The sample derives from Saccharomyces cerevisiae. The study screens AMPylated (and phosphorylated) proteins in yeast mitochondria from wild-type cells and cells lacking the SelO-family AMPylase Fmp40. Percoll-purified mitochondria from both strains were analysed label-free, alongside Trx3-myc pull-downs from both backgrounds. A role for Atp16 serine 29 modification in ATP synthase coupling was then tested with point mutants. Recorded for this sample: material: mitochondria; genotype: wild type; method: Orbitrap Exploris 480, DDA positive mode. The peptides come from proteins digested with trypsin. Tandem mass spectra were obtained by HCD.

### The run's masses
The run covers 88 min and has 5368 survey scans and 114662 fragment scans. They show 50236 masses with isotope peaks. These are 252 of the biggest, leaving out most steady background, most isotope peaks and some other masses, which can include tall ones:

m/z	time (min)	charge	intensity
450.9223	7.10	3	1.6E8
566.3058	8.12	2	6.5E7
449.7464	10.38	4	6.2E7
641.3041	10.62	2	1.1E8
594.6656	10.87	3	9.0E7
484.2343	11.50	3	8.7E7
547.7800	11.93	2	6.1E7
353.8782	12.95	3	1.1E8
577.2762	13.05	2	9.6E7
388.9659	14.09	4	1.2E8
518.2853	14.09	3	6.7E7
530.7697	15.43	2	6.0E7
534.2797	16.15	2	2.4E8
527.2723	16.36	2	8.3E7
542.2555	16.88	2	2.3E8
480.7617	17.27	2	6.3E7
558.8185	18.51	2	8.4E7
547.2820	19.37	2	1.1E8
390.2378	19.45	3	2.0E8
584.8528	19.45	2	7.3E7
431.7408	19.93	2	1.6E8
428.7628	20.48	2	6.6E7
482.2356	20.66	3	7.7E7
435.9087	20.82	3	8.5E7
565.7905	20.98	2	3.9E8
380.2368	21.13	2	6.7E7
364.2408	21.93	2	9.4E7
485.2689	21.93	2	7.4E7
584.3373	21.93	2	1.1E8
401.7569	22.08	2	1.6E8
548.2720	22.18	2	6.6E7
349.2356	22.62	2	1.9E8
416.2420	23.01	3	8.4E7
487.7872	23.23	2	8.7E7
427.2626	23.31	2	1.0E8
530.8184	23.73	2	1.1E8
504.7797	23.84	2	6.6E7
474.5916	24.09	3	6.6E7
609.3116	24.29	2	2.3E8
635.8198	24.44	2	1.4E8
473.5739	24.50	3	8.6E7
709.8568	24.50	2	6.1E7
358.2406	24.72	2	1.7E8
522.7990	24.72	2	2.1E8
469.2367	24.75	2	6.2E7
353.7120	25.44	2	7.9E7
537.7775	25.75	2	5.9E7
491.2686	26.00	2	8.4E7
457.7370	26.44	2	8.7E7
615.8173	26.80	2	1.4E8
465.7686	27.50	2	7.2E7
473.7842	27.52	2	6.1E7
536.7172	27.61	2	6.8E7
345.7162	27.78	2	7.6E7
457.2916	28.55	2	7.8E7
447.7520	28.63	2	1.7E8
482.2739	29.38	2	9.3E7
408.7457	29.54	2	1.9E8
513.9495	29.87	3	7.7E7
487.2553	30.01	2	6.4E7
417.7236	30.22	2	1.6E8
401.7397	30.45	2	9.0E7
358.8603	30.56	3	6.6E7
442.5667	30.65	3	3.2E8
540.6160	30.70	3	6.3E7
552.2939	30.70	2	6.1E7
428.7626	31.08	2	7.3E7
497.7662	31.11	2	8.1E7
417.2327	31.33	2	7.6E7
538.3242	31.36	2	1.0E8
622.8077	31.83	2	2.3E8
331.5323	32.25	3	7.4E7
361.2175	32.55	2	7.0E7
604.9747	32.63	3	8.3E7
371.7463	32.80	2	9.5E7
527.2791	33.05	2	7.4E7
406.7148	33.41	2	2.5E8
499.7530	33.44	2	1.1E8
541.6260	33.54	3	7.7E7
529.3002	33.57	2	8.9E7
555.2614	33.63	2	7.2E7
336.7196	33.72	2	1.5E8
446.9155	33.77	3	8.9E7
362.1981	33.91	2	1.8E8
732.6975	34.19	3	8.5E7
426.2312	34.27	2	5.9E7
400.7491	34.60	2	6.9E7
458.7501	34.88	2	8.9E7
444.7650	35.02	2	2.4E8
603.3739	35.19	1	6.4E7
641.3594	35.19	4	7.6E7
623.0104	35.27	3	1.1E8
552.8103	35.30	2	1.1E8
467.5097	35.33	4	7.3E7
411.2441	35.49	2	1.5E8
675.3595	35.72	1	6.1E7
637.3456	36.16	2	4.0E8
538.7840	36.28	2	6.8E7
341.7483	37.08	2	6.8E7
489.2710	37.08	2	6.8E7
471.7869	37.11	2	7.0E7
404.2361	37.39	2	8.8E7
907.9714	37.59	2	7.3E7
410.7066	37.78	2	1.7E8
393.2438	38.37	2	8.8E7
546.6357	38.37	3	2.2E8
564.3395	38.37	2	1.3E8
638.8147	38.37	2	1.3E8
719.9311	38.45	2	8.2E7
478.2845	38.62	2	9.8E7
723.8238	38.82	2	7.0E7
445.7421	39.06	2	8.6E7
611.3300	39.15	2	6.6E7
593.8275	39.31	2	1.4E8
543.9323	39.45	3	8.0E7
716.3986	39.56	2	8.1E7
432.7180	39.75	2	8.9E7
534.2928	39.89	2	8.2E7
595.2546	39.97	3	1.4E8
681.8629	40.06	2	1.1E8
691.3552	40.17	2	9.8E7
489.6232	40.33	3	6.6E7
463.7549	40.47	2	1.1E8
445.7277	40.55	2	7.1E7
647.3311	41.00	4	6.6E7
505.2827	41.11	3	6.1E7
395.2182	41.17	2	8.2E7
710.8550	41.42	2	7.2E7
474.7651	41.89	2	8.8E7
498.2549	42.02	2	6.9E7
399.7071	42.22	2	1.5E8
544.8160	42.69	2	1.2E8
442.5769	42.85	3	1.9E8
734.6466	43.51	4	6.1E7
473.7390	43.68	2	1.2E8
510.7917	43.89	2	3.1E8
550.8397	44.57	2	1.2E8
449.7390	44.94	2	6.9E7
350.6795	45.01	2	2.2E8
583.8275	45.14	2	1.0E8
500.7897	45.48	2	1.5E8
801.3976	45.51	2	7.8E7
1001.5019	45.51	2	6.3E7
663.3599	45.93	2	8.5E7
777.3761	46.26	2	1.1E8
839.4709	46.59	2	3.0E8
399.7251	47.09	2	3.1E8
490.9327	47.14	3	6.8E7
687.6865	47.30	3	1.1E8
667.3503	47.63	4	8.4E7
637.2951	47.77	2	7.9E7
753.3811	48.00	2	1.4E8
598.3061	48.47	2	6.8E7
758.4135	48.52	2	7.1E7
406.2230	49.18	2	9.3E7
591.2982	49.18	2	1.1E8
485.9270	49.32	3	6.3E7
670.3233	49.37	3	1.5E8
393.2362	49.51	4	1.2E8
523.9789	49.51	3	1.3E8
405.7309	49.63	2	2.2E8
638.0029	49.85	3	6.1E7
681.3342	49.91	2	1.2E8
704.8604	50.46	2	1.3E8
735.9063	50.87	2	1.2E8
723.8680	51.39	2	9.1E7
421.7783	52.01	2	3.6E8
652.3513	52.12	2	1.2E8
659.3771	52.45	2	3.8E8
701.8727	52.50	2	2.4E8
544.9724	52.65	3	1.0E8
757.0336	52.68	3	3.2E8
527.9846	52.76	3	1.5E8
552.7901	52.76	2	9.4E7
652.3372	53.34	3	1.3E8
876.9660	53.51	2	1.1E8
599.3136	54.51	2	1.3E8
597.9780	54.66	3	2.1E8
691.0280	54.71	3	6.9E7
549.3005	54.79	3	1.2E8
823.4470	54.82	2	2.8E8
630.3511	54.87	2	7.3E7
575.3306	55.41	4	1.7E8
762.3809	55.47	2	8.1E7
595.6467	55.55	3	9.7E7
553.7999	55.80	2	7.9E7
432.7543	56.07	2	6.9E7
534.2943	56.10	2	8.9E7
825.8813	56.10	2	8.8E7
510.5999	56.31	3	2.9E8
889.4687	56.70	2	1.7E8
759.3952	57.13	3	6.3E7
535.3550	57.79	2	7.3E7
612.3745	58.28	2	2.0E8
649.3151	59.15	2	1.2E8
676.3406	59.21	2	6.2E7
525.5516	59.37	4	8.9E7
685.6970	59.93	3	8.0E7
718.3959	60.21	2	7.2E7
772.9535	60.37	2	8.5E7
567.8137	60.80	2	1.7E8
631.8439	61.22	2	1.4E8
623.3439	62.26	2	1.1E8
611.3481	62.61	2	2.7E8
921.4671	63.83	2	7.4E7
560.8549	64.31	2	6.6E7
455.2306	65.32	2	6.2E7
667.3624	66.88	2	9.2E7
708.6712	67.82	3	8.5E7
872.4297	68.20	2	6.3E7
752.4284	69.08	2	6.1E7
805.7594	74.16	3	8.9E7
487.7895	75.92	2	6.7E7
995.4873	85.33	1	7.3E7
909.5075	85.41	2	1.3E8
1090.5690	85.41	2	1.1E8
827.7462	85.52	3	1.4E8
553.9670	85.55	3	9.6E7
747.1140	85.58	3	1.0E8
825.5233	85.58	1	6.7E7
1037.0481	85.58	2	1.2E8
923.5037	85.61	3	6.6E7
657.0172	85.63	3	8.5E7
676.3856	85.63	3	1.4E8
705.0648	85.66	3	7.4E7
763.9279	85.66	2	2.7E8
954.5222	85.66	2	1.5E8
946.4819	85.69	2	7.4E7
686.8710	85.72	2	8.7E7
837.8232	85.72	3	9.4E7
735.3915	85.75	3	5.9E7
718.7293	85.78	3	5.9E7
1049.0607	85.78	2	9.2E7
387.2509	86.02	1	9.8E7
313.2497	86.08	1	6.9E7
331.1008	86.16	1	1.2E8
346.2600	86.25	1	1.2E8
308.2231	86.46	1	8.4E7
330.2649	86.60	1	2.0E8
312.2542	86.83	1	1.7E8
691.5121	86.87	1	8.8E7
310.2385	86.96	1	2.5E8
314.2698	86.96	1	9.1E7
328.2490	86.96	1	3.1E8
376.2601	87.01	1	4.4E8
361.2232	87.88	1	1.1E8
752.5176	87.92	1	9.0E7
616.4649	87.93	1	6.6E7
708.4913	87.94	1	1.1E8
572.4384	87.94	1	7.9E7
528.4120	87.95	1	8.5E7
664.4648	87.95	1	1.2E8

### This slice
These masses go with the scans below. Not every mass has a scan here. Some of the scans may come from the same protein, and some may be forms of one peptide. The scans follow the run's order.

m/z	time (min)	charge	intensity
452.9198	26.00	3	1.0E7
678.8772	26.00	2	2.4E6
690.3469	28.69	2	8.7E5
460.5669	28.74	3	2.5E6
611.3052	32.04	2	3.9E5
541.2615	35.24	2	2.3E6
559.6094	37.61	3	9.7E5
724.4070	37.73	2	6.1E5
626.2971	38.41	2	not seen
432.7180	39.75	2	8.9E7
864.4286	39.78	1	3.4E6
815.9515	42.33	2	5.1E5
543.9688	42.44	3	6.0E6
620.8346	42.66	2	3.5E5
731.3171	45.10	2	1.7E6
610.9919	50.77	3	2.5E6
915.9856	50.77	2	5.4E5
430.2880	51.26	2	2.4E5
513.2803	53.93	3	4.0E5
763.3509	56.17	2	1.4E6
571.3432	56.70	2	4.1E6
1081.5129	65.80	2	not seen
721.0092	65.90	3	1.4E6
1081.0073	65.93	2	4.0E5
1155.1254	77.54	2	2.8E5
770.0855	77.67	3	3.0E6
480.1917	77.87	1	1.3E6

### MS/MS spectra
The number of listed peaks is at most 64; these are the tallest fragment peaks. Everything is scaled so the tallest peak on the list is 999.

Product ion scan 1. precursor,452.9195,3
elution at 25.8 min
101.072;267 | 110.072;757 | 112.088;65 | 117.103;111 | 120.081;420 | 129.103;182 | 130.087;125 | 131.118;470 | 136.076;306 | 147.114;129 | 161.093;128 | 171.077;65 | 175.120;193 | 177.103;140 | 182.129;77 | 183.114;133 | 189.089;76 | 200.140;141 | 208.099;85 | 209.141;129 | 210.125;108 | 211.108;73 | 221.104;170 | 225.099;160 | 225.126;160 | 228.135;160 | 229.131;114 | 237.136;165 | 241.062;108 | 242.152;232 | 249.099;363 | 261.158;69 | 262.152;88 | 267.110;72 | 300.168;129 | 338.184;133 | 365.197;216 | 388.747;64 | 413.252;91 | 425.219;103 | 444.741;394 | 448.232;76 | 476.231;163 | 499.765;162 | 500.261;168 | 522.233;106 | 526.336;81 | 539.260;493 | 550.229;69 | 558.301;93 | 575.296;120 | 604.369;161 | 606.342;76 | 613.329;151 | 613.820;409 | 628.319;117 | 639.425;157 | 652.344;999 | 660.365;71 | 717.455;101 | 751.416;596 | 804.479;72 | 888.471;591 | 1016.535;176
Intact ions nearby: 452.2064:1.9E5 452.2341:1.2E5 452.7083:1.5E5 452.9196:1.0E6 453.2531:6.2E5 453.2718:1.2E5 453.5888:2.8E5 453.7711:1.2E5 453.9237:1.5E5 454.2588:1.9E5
Assignment: LQVQHVINYSR (prob. 99%)
From: MICOS complex subunit MIC27 (MIC27, P50945)
Fragment annotation:
m/z 175.120: y1
m/z 262.152: y2
m/z 425.219: y3
m/z 539.260: y4
m/z 652.344: y5
m/z 751.416: y6
m/z 888.471: y7
m/z 444.741: y7++
m/z 1016.535: y8
m/z 558.301: y9++
m/z 242.152: b2
m/z 606.342: b5
m/z 522.233: y4-NH3
m/z 499.765: y8-H2O++
m/z 500.261: y8-NH3++
m/z 613.329: y10-H2O++
m/z 613.820: y10-NH3++
m/z 225.126: b2-NH3
m/z 200.140: int QV-CO
m/z 209.141: int HV-CO
m/z 228.135: int QV
m/z 237.136: int HV
m/z 365.197: int VQH
m/z 101.072: immonium Q
m/z 110.072: immonium H
m/z 112.088: immonium R-NH3
m/z 136.076: immonium Y

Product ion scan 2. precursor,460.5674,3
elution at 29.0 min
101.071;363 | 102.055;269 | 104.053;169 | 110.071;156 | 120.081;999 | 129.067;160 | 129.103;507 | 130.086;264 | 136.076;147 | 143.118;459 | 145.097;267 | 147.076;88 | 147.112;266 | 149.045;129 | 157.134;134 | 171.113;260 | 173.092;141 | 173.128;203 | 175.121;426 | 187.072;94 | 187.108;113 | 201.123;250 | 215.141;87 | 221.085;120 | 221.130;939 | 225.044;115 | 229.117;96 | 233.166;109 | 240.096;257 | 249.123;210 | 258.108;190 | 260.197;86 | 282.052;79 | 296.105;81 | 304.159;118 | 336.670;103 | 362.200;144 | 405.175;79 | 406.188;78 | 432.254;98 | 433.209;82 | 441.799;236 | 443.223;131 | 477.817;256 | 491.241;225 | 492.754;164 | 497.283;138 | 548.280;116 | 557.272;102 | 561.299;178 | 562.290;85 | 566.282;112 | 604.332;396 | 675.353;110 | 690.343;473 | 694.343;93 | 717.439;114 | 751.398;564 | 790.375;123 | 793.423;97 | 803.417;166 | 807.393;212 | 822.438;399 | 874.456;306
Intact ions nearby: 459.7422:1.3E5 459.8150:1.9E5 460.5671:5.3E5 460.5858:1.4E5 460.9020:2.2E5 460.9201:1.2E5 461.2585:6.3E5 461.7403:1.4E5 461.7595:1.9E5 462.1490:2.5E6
Assignment: TFEQALEEERK (prob. 99%)
From: Mitochondrial translation factor 2 (MTF2, P10849)
Fragment annotation:
m/z 147.112: y1
m/z 432.254: y3
m/z 561.299: y4
m/z 803.417: y6
m/z 874.456: y7
m/z 566.282: y9++
m/z 249.123: b2
m/z 690.343: b6
m/z 129.103: y1-H2O
m/z 130.086: y1-NH3
m/z 336.670: y5-H2O++
m/z 492.754: y8-H2O++
m/z 557.272: y9-H2O++
m/z 221.130: a2
m/z 405.175: int FEQ
m/z 101.071: immonium Q
m/z 102.055: immonium E
m/z 120.081: immonium F

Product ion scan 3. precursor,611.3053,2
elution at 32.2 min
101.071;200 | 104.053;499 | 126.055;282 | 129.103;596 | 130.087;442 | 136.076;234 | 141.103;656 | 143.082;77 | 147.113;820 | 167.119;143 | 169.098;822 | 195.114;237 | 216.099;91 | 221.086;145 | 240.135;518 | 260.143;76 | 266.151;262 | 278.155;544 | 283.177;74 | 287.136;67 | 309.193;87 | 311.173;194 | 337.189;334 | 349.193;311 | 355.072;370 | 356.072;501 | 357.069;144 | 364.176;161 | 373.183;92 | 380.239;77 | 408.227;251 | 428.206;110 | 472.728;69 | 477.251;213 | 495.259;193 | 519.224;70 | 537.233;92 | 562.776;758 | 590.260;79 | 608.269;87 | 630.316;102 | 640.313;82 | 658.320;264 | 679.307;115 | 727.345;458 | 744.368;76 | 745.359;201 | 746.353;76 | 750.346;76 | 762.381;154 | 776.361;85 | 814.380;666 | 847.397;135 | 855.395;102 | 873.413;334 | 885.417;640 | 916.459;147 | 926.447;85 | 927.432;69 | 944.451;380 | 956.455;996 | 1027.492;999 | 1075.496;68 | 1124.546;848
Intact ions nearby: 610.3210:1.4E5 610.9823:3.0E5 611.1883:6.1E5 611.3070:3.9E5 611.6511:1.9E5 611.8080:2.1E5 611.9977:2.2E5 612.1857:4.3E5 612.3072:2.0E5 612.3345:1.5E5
Assignment: PPAAASYSQAMK (prob. 99%)
From: Protein MMF1, mitochondrial (MMF1, P40185)
Fragment annotation:
m/z 147.113: y1
m/z 278.155: y2
m/z 349.193: y3
m/z 477.251: y4
m/z 727.345: y6
m/z 364.176: y6++
m/z 814.380: y7
m/z 885.417: y8
m/z 956.455: y9
m/z 1027.492: y10
m/z 1124.546: y11
m/z 562.776: y11++
m/z 195.114: b2
m/z 266.151: b3
m/z 337.189: b4
m/z 408.227: b5
m/z 495.259: b6
m/z 658.320: b7
m/z 745.359: b8
m/z 873.413: b9
m/z 944.451: b10
m/z 1075.496: b11
m/z 129.103: y1-H2O
m/z 130.087: y1-NH3
m/z 260.143: y2-H2O
m/z 640.313: b7-H2O
m/z 926.447: b10-H2O
m/z 927.432: b10-NH3
m/z 167.119: a2
m/z 309.193: a4
m/z 916.459: a10
m/z 141.103: int PA-CO
m/z 143.082: int AA
m/z 169.098: int PA
m/z 216.099: int SQ
m/z 240.135: int PAA
m/z 287.136: int SQA
m/z 311.173: int PAAA
m/z 101.071: immonium Q
m/z 104.053: immonium M
m/z 136.076: immonium Y

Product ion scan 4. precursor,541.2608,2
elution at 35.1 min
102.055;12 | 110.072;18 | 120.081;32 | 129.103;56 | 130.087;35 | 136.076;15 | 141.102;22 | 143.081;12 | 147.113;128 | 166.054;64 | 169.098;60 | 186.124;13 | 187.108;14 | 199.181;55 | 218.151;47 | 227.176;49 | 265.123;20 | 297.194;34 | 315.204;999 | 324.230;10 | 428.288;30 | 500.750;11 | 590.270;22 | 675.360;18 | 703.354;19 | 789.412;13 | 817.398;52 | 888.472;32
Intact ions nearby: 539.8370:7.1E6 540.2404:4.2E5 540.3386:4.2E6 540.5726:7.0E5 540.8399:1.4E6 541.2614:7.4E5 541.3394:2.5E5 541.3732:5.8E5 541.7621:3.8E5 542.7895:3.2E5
Assignment: DRFGNLNVM(+15.99) (prob. 90%)
From: ATP synthase subunit d, mitochondrial (ATP7, P30902)
Fragment annotation:
m/z 166.054: y1
m/z 265.123: y2
m/z 590.270: b5
m/z 703.354: b6
m/z 817.398: b7
m/z 102.055: y1-CH4SO
m/z 675.360: a6
m/z 120.081: immonium F

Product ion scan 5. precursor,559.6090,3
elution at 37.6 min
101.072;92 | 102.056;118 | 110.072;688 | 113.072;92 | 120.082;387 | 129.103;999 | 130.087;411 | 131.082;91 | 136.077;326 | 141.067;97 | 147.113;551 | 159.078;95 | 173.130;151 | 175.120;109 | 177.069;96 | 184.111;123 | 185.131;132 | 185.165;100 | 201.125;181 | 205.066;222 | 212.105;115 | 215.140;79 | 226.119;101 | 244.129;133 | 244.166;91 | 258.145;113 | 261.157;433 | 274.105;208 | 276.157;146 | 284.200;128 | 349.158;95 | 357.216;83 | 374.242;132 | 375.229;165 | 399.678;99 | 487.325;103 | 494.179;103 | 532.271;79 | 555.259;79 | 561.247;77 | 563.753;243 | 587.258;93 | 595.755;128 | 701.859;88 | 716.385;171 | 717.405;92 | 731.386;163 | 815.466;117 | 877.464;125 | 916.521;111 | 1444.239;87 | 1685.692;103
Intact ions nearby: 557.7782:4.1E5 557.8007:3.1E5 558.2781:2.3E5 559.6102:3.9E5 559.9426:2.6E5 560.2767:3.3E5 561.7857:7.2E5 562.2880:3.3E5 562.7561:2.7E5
Assignment: M(+15.99)GASFNHTVNDLINK (prob. 99%)
From: Ribosome-releasing factor 2, mitochondrial (MEF2, P39677)
Fragment annotation:
m/z 147.113: y1
m/z 261.157: y2
m/z 131.082: y2++
m/z 374.242: y3
m/z 487.325: y4
m/z 244.166: y4++
m/z 716.385: y6
m/z 815.466: y7
m/z 916.521: y8
m/z 205.066: b2
m/z 595.755: b11++
m/z 129.103: y1-H2O
m/z 130.087: y1-NH3
m/z 244.129: y2-NH3
m/z 357.216: y3-NH3
m/z 141.067: b2-CH4SO
m/z 212.105: b3-CH4SO
m/z 177.069: a2
m/z 159.078: int AS
m/z 173.130: int TV-CO
m/z 201.125: int TV
m/z 110.072: immonium H
m/z 120.082: immonium F

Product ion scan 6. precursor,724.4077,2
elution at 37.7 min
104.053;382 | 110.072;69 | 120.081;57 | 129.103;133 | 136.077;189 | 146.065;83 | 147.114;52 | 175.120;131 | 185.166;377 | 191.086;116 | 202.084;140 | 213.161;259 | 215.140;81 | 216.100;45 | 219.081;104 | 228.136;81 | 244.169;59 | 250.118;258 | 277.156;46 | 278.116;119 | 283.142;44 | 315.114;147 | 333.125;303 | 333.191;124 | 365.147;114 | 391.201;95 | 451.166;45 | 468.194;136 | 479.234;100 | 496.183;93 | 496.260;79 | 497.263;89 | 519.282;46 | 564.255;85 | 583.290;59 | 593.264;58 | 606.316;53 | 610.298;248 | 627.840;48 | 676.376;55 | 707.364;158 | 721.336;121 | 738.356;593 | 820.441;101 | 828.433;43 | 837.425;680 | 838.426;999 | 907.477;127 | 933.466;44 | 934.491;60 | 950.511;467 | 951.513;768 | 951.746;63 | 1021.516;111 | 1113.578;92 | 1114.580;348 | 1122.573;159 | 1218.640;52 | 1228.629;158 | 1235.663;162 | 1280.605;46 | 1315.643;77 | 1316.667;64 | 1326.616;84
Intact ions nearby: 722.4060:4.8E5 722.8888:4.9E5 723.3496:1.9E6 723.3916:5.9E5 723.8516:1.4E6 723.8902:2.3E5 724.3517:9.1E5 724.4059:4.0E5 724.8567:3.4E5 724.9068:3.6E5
Assignment: LVLTNSLTSSTSPK (prob. 99%)
From: MIOREX complex component 8 (MRX8, Q05473)
Fragment annotation:
m/z 147.114: y1
m/z 244.169: y2
m/z 519.282: y5
m/z 606.316: y6
m/z 707.364: y7
m/z 820.441: y8
m/z 907.477: y9
m/z 1021.516: y10
m/z 1122.573: y11
m/z 1235.663: y12
m/z 213.161: b2
m/z 129.103: y1-H2O
m/z 1218.640: y12-NH3
m/z 185.166: a2
Probably mixed in: MSNYLVQNYGTR, charge 2, m/z 723.35; its peaks: y1 175.120, b2 219.081, b3 333.125, y3 333.191, y5 610.298, y6 738.356, y7 837.425, y8 950.511, y9 1113.578

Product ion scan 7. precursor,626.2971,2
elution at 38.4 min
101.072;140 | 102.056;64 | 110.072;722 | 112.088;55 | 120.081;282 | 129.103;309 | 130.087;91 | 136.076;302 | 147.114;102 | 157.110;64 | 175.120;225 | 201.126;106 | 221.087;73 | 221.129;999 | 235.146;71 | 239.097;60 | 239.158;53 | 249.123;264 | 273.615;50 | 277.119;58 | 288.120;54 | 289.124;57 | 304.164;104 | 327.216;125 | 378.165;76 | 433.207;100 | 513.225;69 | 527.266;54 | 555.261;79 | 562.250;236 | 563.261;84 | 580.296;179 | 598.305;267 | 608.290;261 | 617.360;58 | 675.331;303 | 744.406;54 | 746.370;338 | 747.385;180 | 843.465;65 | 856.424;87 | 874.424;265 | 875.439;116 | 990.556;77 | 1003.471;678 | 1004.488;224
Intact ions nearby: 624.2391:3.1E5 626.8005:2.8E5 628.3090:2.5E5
Relative to scan 2, the neutral mass is about 128.10 Da lighter. Shared peaks include that scan's b2. Moved by the same mass: that scan's y4 to 433.207 (y3 here), y6 to 675.331 (y5 here), y7 to 746.370 (y6 here).
Assignment: TFEQALEEER (prob. 99%)
From: Mitochondrial translation factor 2 (MTF2, P10849)
Fragment annotation:
m/z 175.120: y1
m/z 304.164: y2
m/z 433.207: y3
m/z 562.250: y4
m/z 675.331: y5
m/z 746.370: y6
m/z 874.424: y7
m/z 1003.471: y8
m/z 249.123: b2
m/z 378.165: b3
m/z 157.110: y1-H2O
m/z 856.424: y7-H2O
m/z 221.129: a2
m/z 277.119: int FE
m/z 101.072: immonium Q
m/z 102.056: immonium E
m/z 112.088: immonium R-NH3
m/z 120.081: immonium F

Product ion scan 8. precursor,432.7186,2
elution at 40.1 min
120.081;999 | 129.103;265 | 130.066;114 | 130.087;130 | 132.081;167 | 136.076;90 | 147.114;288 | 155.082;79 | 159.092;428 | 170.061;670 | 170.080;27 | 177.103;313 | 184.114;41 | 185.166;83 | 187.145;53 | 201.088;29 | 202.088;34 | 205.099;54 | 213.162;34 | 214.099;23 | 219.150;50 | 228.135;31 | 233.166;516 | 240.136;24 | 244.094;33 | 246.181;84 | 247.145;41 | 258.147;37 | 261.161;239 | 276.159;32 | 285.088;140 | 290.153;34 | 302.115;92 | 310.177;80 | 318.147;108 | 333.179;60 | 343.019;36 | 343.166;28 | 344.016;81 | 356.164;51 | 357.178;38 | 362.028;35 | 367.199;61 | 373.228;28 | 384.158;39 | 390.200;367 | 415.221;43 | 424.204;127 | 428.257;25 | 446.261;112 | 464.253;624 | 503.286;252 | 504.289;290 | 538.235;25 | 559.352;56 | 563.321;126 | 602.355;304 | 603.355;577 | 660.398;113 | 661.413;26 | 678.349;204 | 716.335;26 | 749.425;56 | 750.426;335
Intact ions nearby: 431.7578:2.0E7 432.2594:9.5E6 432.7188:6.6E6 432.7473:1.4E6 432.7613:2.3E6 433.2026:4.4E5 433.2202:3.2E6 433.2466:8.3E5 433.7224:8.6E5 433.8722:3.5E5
Assignment: WDVPGYK (prob. 99%)
From: ATP synthase subunit d, mitochondrial (ATP7, P30902)
Fragment annotation:
m/z 147.114: y1
m/z 310.177: y2
m/z 367.199: y3
m/z 464.253: y4
m/z 563.321: y5
m/z 678.349: y6
m/z 302.115: b2
m/z 129.103: y1-H2O
m/z 130.087: y1-NH3
m/z 424.204: prec-NH3++
m/z 318.147: int PGY
m/z 136.076: immonium Y
m/z 159.092: immonium W
Probably mixed in: LFVIGGEK, charge 2, m/z 431.76; its peaks: b2 261.161, y2 276.159, y3 333.179, y4 390.200, y5 503.286, y6 602.355, y7 749.425

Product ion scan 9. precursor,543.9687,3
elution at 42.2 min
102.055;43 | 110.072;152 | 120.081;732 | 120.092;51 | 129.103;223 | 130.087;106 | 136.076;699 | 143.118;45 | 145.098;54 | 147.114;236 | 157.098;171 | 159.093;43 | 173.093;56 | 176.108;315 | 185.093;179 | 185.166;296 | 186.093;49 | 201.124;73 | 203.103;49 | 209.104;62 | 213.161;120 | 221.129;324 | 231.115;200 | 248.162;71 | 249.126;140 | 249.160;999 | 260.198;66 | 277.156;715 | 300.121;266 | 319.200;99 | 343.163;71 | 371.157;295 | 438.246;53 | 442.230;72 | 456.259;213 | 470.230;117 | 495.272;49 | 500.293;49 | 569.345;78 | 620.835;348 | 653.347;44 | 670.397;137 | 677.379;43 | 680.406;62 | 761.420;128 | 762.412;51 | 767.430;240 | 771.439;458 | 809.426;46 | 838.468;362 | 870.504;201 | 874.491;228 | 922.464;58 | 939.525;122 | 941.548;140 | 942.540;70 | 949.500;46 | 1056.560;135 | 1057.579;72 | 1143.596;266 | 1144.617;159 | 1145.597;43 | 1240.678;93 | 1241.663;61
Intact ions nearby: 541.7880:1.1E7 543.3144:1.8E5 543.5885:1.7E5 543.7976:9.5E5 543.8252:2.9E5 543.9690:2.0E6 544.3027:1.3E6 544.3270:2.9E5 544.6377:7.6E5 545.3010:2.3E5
Assignment: IYIPSDAVTTLHATK (prob. 50%); or IYIPSDAVTTIHATK (prob. 50%)
From: Ribosome-releasing factor 2, mitochondrial (MEF2, P39677)
Fragment annotation, taking the likeliest candidate:
m/z 147.114: y1
m/z 248.162: y2
m/z 319.200: y3
m/z 456.259: y4
m/z 569.345: y5
m/z 670.397: y6
m/z 771.439: y7
m/z 870.504: y8
m/z 941.548: y9
m/z 1143.596: y11
m/z 620.835: y12++
m/z 677.379: y13++
m/z 277.156: b2
m/z 129.103: y1-H2O
m/z 130.087: y1-NH3
m/z 438.246: y4-H2O
m/z 249.160: a2
m/z 145.098: int AT-CO
m/z 157.098: int PS-CO
m/z 173.093: int AT
m/z 185.093: int PS
m/z 201.124: int VT
m/z 203.103: int TT
m/z 209.104: int HA
m/z 300.121: int PSD
m/z 371.157: int PSDA
m/z 470.230: int PSDAV
m/z 110.072: immonium H
m/z 136.076: immonium Y

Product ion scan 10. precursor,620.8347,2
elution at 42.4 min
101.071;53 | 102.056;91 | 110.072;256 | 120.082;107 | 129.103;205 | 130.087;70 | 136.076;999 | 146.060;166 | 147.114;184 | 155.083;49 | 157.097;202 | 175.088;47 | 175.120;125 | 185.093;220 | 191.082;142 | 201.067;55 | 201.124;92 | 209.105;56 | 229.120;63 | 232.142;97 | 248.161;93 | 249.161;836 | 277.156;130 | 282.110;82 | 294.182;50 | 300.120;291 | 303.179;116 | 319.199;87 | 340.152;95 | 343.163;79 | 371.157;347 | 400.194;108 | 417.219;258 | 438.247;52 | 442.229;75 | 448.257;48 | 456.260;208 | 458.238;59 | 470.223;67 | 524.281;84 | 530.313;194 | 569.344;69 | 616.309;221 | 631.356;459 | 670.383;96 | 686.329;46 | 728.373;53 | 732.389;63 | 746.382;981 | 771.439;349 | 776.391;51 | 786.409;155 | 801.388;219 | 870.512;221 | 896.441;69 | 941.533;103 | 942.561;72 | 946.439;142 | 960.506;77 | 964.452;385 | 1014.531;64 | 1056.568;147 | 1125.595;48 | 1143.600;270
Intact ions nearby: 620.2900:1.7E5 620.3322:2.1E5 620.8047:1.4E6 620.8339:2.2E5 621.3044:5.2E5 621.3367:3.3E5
Assignment: PSDAVTTLHATK (prob. 50%); or PSDAVTTIHATK (prob. 50%)
From: Ribosome-releasing factor 2, mitochondrial (MEF2, P39677)
Fragment annotation, taking the likeliest candidate:
m/z 147.114: y1
m/z 248.161: y2
m/z 319.199: y3
m/z 456.260: y4
m/z 569.344: y5
m/z 670.383: y6
m/z 771.439: y7
m/z 870.512: y8
m/z 1056.568: y10
m/z 1143.600: y11
m/z 185.093: b2
m/z 300.120: b3
m/z 371.157: b4
m/z 470.223: b5
m/z 129.103: y1-H2O
m/z 130.087: y1-NH3
m/z 438.247: y4-H2O
m/z 1125.595: y11-H2O
m/z 282.110: b3-H2O
m/z 157.097: a2
m/z 343.163: a4
m/z 442.229: a5
m/z 110.072: immonium H

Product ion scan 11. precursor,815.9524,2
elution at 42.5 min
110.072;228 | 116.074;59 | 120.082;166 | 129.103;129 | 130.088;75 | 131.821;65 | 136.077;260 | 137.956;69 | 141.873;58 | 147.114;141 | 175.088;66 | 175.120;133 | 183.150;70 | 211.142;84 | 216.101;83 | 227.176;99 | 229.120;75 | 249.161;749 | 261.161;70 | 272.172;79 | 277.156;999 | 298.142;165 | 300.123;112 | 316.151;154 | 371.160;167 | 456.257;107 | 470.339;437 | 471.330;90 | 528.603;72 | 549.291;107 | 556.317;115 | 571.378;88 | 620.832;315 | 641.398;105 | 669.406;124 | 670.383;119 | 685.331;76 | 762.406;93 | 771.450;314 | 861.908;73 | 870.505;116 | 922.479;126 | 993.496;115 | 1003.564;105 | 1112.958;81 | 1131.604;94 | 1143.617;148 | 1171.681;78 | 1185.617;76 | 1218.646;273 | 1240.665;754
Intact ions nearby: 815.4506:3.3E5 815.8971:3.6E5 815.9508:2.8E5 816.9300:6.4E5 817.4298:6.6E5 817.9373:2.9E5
Assignment: IYIPSDAVTTLHATK isolated at M+1 (prob. 50%); or IYIPSDAVTTIHATK isolated at M+1 (prob. 50%)
From: Ribosome-releasing factor 2, mitochondrial (MEF2, P39677)
Fragment annotation, taking the likeliest candidate:
m/z 147.114: y1
m/z 456.257: y4
m/z 670.383: y6
m/z 771.450: y7
m/z 870.505: y8
m/z 1143.617: y11
m/z 1240.665: y12
m/z 620.832: y12++
m/z 277.156: b2
m/z 129.103: y1-H2O
m/z 130.088: y1-NH3
m/z 556.317: b5-H2O
m/z 249.161: a2
m/z 300.123: int PSD
m/z 371.160: int PSDA
m/z 110.072: immonium H
m/z 136.077: immonium Y

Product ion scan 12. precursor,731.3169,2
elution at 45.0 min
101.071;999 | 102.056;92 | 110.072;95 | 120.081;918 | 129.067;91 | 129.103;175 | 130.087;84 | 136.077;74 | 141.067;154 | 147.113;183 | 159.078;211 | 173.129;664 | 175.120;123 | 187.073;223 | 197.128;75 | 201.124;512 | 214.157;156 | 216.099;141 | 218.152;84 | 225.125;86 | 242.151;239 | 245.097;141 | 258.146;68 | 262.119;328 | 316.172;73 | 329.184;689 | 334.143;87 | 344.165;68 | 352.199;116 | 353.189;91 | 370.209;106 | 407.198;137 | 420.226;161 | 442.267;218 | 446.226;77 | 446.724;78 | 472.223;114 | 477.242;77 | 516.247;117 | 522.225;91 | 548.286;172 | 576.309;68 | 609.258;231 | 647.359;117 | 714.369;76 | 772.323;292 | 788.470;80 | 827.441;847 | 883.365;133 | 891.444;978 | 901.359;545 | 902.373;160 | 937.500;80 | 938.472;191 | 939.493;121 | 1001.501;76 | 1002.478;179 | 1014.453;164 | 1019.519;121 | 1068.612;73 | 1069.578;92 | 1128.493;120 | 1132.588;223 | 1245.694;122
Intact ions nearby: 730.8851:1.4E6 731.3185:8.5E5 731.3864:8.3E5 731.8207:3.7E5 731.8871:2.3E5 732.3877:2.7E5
Assignment: GEFNIEYSDMEK (prob. 99%)
From: Ribosome-releasing factor 2, mitochondrial (MEF2, P39677)
Fragment annotation:
m/z 147.113: y1
m/z 407.198: y3
m/z 522.225: y4
m/z 609.258: y5
m/z 772.323: y6
m/z 901.359: y7
m/z 1014.453: y8
m/z 1128.493: y9
m/z 187.073: b2
m/z 334.143: b3
m/z 129.103: y1-H2O
m/z 130.087: y1-NH3
m/z 258.146: y2-H2O
m/z 159.078: a2
m/z 102.056: immonium E
m/z 120.081: immonium F
m/z 136.077: immonium Y
Probably mixed in: SLQLQPM(+15.99)VQSWK, charge 2, m/z 730.88; its peaks: b2 201.124, b3 329.184, y3 420.226, b4 442.267, y4 548.286, y7 891.444, y9 1132.588

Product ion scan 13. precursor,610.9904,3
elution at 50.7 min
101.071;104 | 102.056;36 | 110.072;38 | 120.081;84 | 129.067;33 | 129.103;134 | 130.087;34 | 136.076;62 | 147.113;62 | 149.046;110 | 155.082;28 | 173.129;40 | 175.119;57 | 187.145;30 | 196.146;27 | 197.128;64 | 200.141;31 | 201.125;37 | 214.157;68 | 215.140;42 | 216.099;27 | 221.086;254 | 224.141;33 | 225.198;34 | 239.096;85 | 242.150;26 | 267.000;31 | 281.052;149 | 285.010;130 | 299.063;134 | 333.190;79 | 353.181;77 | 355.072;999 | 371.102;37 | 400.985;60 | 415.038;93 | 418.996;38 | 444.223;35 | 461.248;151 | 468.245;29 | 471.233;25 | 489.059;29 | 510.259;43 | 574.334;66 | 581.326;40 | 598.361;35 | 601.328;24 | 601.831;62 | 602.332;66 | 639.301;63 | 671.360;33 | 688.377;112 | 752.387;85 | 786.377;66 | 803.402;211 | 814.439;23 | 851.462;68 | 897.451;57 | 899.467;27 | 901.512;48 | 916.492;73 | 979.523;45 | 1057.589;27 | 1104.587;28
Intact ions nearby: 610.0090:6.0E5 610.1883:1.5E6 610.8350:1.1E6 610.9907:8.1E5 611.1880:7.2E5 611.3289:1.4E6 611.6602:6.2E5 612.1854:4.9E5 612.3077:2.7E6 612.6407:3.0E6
Assignment: ELKDLQSTLDNIQSAR (prob. 99%)
From: ATP synthase subunit d, mitochondrial (ATP7, P30902)
Fragment annotation:
m/z 175.119: y1
m/z 333.190: y3
m/z 461.248: y4
m/z 574.334: y5
m/z 688.377: y6
m/z 803.402: y7
m/z 916.492: y8
m/z 851.462: y15++
m/z 814.439: b7
m/z 444.223: y4-NH3
m/z 671.360: y6-NH3
m/z 786.377: y7-NH3
m/z 899.467: y8-NH3
m/z 468.245: b4-H2O
m/z 581.326: b5-H2O
m/z 102.056: a1
m/z 215.140: a2
m/z 101.071: immonium Q

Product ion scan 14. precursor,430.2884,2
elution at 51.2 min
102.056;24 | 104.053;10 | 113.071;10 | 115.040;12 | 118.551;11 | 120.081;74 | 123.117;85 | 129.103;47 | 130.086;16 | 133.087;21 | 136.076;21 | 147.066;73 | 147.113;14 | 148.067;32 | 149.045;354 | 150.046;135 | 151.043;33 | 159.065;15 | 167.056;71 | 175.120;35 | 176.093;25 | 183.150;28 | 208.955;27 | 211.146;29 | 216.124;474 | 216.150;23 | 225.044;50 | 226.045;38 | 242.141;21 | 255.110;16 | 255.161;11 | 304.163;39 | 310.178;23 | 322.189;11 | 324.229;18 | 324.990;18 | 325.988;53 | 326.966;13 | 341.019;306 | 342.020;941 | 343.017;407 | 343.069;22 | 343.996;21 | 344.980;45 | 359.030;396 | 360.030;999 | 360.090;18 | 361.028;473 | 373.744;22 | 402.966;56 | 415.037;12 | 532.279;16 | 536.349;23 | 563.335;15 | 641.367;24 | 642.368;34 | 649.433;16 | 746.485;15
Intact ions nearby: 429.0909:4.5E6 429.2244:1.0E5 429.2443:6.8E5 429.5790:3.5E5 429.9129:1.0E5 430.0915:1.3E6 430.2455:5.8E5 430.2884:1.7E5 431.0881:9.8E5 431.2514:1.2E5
Assignment: LPLIIYK (prob. 90%)
From: GTPase-activating protein GYP8 (GYP8, P43570)
Fragment annotation:
m/z 147.113: y1
m/z 310.178: y2
m/z 536.349: y4
m/z 649.433: y5
m/z 746.485: y6
m/z 373.744: y6++
m/z 211.146: b2
m/z 324.229: b3
m/z 129.103: y1-H2O
m/z 130.086: y1-NH3
m/z 183.150: a2
m/z 136.076: immonium Y

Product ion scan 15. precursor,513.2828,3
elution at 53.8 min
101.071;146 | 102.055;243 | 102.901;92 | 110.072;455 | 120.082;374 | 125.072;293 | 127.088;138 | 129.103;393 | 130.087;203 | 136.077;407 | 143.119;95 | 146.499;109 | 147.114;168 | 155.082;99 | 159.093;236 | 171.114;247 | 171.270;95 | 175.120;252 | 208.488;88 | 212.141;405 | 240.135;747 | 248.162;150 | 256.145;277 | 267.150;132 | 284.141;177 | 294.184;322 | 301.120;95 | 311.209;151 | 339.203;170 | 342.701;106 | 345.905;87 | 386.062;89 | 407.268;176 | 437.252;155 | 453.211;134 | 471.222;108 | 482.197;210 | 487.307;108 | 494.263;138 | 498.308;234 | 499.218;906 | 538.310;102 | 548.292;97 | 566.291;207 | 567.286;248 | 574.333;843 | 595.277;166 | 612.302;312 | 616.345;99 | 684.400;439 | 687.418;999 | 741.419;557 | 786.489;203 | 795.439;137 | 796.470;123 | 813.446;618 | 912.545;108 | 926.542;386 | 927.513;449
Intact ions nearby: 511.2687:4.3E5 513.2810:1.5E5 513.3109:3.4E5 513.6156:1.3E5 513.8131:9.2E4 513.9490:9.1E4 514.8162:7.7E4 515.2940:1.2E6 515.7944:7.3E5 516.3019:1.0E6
Assignment: PTGNEIIESVHLTK (prob. 99%)
From: MICOS complex subunit MIC27 (MIC27, P50945)
Fragment annotation:
m/z 147.114: y1
m/z 248.162: y2
m/z 498.308: y4
m/z 684.400: y6
m/z 342.701: y6++
m/z 813.446: y7
m/z 926.542: y8
m/z 499.218: b5
m/z 612.302: b6
m/z 129.103: y1-H2O
m/z 130.087: y1-NH3
m/z 795.439: y7-H2O
m/z 482.197: b5-NH3
m/z 595.277: b6-NH3
m/z 171.114: a2
m/z 471.222: a5
m/z 437.252: int SVHL
m/z 453.211: int ESVH
m/z 102.055: immonium E
m/z 110.072: immonium H

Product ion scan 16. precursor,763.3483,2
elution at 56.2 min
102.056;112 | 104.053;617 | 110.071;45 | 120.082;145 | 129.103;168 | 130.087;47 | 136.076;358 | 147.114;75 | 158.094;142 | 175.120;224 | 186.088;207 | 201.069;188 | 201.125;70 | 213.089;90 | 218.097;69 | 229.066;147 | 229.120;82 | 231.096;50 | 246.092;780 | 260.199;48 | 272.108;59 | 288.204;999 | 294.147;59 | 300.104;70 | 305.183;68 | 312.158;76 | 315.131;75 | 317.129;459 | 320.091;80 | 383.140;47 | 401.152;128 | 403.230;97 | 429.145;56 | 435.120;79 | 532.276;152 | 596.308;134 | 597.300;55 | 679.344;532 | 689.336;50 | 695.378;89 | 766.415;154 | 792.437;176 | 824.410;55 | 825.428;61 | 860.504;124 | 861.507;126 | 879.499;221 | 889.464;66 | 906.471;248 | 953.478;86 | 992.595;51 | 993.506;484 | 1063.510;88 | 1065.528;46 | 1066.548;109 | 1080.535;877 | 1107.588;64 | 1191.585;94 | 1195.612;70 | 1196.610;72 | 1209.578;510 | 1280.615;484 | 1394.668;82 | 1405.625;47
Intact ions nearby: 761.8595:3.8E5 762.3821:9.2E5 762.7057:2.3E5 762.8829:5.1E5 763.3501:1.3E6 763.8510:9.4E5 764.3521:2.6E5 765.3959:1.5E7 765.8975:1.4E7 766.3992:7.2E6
Assignment: MNAESSNIFEDIR (prob. 90%)
From: Mitochondrial translation factor 2 (MTF2, P10849)
Fragment annotation:
m/z 175.120: y1
m/z 288.204: y2
m/z 403.230: y3
m/z 532.276: y4
m/z 679.344: y5
m/z 906.471: y7
m/z 993.506: y8
m/z 1080.535: y9
m/z 1209.578: y10
m/z 1280.615: y11
m/z 1394.668: y12
m/z 246.092: b2
m/z 317.129: b3
m/z 158.094: y1-NH3
m/z 1063.510: y9-NH3
m/z 229.066: b2-NH3
m/z 300.104: b3-NH3
m/z 429.145: b4-NH3
m/z 218.097: a2
m/z 186.088: int NA
m/z 201.125: int DI-CO
m/z 229.120: int DI
m/z 315.131: int NAE
m/z 102.056: immonium E
m/z 104.053: immonium M
m/z 120.082: immonium F

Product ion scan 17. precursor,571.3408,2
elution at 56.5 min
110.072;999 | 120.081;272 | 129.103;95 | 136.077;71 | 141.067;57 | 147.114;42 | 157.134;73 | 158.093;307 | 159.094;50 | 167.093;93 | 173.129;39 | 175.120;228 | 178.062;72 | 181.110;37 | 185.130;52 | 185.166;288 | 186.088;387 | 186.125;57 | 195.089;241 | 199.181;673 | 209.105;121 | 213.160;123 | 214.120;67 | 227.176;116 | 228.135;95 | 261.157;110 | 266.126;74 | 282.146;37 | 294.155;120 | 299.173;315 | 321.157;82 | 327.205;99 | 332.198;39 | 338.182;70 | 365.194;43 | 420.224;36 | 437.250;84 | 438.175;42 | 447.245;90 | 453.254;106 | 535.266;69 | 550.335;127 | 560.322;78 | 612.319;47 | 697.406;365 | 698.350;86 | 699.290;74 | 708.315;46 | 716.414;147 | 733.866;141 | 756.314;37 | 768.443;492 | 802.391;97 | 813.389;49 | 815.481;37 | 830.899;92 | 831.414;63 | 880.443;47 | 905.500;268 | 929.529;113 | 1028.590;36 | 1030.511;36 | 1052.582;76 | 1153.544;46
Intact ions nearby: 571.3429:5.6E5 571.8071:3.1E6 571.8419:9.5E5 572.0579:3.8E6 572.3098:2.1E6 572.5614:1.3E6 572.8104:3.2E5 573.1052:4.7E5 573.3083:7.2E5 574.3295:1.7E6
Assignment: IVNVGVLWNK (prob. 90%)
From: Mitochondrial translation factor 2 (MTF2, P10849)
Fragment annotation:
m/z 147.114: y1
m/z 261.157: y2
m/z 560.322: y4
m/z 716.414: y6
m/z 815.481: y7
m/z 929.529: y8
m/z 1028.590: y9
m/z 213.160: b2
m/z 327.205: b3
m/z 129.103: y1-H2O
m/z 185.166: a2
m/z 159.094: immonium W
Probably mixed in: LINAIVGHAGDGNFHAFIVYR, charge 4, m/z 571.81; its peaks: y1 175.120, b2 227.176, y2 338.182, y3 437.250, y4 550.335, y5 697.406, y6 768.443, y7 905.500

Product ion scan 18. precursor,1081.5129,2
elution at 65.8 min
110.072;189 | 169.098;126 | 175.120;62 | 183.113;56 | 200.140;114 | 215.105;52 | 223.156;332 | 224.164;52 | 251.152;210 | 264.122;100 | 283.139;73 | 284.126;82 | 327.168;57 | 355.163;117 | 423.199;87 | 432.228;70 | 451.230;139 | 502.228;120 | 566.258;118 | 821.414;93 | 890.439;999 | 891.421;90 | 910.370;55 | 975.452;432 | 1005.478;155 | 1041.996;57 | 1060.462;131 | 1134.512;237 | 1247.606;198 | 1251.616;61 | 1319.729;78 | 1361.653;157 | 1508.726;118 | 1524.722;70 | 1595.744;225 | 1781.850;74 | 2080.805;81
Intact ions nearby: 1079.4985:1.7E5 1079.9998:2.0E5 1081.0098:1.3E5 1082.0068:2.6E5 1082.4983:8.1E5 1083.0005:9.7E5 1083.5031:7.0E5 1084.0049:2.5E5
Assignment: HIGDVDTGDTITDFLEQER isolated at M+1 (prob. 90%)
From: Ribosome-releasing factor 2, mitochondrial (MEF2, P39677)
Fragment annotation:
m/z 175.120: y1
m/z 432.228: y3
m/z 821.414: y6
m/z 1251.616: y10
m/z 1524.722: y13
m/z 251.152: b2
m/z 423.199: b4
m/z 223.156: a2
m/z 110.072: immonium H

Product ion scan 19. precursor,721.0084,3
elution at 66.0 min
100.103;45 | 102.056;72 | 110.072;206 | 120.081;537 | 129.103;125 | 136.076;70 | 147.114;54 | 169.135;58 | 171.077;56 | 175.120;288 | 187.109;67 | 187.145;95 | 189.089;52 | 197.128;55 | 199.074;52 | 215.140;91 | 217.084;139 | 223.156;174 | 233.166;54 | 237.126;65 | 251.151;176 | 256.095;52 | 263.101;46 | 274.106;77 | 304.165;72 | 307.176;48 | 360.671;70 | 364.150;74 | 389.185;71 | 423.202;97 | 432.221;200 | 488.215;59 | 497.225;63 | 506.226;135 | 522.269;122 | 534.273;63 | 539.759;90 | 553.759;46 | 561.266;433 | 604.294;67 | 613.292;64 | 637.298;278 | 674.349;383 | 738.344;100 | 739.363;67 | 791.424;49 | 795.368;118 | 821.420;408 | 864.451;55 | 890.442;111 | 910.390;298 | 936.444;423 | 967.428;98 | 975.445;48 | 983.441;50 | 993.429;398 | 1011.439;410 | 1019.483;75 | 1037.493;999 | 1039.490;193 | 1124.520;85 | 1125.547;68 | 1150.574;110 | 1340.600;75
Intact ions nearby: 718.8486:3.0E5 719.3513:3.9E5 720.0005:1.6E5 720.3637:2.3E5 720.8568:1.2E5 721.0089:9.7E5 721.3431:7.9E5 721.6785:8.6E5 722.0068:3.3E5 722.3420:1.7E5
Assignment: HIGDVDTGDTITDFLEQER (prob. 99%)
From: Ribosome-releasing factor 2, mitochondrial (MEF2, P39677)
Fragment annotation:
m/z 175.120: y1
m/z 304.165: y2
m/z 432.221: y3
m/z 561.266: y4
m/z 674.349: y5
m/z 821.420: y6
m/z 936.444: y7
m/z 1037.493: y8
m/z 1150.574: y9
m/z 251.151: b2
m/z 423.202: b4
m/z 522.269: b5
m/z 637.298: b6
m/z 738.344: b7
m/z 795.368: b8
m/z 910.390: b9
m/z 1011.439: b10
m/z 506.226: b10++
m/z 1124.520: b11
m/z 613.292: b12++
m/z 1340.600: b13
m/z 1019.483: y8-H2O
m/z 360.671: b7-H2O++
m/z 389.185: b8-H2O++
m/z 993.429: b10-H2O
m/z 497.225: b10-H2O++
m/z 553.759: b11-H2O++
m/z 604.294: b12-H2O++
m/z 223.156: a2
m/z 983.441: a10
m/z 187.145: int TI-CO
m/z 189.089: int DT-CO
m/z 197.128: int TI-H2O
m/z 199.074: int DT-H2O
m/z 215.140: int TI
m/z 217.084: int DT
m/z 256.095: int DTG-H2O
m/z 263.101: int DF
m/z 274.106: int DTG
m/z 364.150: int TDF
m/z 102.056: immonium E
m/z 110.072: immonium H
m/z 120.081: immonium F

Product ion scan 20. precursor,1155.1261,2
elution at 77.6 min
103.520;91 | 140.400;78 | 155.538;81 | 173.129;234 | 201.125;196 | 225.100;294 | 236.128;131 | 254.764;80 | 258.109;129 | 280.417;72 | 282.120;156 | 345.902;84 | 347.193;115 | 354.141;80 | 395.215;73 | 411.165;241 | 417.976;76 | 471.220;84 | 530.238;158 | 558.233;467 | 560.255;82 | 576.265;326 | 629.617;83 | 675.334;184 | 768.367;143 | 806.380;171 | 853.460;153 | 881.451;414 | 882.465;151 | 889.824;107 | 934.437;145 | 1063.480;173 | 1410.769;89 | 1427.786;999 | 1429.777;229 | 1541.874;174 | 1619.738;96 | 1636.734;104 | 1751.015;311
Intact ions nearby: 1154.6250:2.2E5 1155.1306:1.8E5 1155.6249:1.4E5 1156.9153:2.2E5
Assignment: SHGEFPLIPVVLQNSSELSVR isolated at M+1 (prob. 90%)
From: MICOS complex subunit MIC27 (MIC27, P50945)
Fragment annotation:
m/z 1427.786: y13
m/z 1751.015: y16
m/z 225.100: b2
m/z 282.120: b3
m/z 411.165: b4
m/z 558.233: b5
m/z 768.367: b7
m/z 881.451: b8
m/z 853.460: b16++
m/z 1410.769: y13-NH3
m/z 530.238: a5
m/z 173.129: int LS-CO
m/z 201.125: int LS

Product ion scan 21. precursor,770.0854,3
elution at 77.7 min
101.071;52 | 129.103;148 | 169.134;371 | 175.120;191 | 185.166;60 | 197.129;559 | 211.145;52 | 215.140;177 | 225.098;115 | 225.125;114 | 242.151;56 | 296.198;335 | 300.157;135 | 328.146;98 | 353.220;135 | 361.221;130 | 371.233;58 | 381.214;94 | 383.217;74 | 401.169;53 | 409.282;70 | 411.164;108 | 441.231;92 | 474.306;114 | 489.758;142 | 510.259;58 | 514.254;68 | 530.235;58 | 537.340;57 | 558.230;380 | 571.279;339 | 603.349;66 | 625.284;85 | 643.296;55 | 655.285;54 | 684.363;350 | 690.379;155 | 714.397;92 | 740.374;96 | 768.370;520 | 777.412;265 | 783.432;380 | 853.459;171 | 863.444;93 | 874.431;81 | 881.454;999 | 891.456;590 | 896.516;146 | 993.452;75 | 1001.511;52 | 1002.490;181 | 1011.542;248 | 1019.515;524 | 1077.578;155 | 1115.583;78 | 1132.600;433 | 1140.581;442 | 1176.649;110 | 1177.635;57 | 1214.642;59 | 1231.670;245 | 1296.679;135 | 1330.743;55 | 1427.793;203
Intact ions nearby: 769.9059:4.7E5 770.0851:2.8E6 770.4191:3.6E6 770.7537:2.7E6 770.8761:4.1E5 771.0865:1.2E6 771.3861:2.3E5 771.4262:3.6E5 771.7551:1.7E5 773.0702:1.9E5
Assignment: SHGEFPLIPVVLQNSSELSVR (prob. 99%)
From: MICOS complex subunit MIC27 (MIC27, P50945)
Fragment annotation:
m/z 175.120: y1
m/z 361.221: y3
m/z 474.306: y4
m/z 603.349: y5
m/z 690.379: y6
m/z 777.412: y7
m/z 891.456: y8
m/z 1019.515: y9
m/z 510.259: y9++
m/z 1132.600: y10
m/z 1231.670: y11
m/z 1330.743: y12
m/z 1427.793: y13
m/z 714.397: y13++
m/z 225.098: b2
m/z 411.164: b4
m/z 558.230: b5
m/z 655.285: b6
m/z 328.146: b6++
m/z 768.370: b7
m/z 881.454: b8
m/z 441.231: b8++
m/z 489.758: b9++
m/z 1077.578: b10
m/z 1176.649: b11
m/z 853.459: b16++
m/z 874.431: y8-NH3
m/z 1001.511: y9-H2O
m/z 1002.490: y9-NH3
m/z 1115.583: y10-NH3
m/z 1214.642: y11-NH3
m/z 863.444: b8-H2O
m/z 530.235: a5
m/z 740.374: a7
m/z 169.134: int PV-CO
m/z 197.129: int PV
m/z 211.145: int PL
m/z 242.151: int LQ
m/z 296.198: int PVV
m/z 409.282: int IPVV
m/z 537.340: int PVVLQ
m/z 101.071: immonium Q

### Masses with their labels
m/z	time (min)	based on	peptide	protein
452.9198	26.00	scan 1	LQVQHVINYSR	MIC27
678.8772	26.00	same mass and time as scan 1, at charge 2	LQVQHVINYSR	MIC27
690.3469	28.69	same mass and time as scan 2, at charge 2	TFEQALEEERK	MTF2
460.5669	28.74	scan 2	TFEQALEEERK	MTF2
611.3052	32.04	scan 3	PPAAASYSQAMK	MMF1
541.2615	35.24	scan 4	DRFGNLNVM(+15.99)	ATP7
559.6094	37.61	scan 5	M(+15.99)GASFNHTVNDLINK	MEF2
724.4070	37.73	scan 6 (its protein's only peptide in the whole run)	LVLTNSLTSSTSPK	MRX8 (rests on one peptide)
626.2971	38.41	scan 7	TFEQALEEER	MTF2
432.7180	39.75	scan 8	WDVPGYK	ATP7
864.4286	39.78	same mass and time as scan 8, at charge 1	WDVPGYK	ATP7
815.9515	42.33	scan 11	IYIPSDAVTTLHATK isolated at M+1 (I or L uncertain)	MEF2
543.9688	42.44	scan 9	IYIPSDAVTTLHATK (I or L uncertain)	MEF2
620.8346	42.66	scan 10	PSDAVTTLHATK (I or L uncertain)	MEF2
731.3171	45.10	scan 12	GEFNIEYSDMEK	MEF2
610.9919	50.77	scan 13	ELKDLQSTLDNIQSAR	ATP7
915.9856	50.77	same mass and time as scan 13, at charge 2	ELKDLQSTLDNIQSAR	ATP7
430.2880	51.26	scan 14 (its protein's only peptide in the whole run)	LPLIIYK	GYP8 (rests on one peptide)
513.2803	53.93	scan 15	PTGNEIIESVHLTK	MIC27
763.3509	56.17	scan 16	MNAESSNIFEDIR	MTF2
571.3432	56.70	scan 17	IVNVGVLWNK	MTF2
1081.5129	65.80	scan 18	HIGDVDTGDTITDFLEQER isolated at M+1	MEF2
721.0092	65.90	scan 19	HIGDVDTGDTITDFLEQER	MEF2
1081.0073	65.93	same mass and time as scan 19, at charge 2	HIGDVDTGDTITDFLEQER	MEF2
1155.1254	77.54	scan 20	SHGEFPLIPVVLQNSSELSVR isolated at M+1	MIC27
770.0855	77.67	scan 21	SHGEFPLIPVVLQNSSELSVR	MIC27
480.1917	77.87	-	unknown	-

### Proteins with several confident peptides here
- Scans 1, 15, 20 and 21: 3 peptides of MICOS complex subunit MIC27 (MIC27, P50945). These scans cover residues 13-33, 36-49 and 78-88 of its 234 residues.
- Scans 2, 7, 16 and 17: 4 peptides of Mitochondrial translation factor 2 (MTF2, P10849). These scans cover residues 45-55, 254-266 and 407-416 of its 440 residues.
- Scans 4, 8 and 13: 3 peptides of ATP synthase subunit d, mitochondrial (ATP7, P30902). These scans cover residues 114-129 and 159-174 of its 174 residues.
- Scans 5, 9, 10, 11, 12, 18 and 19: 5 peptides of Ribosome-releasing factor 2, mitochondrial (MEF2, P39677). These scans cover residues 70-88, 170-184, 741-755 and 795-806 of its 819 residues.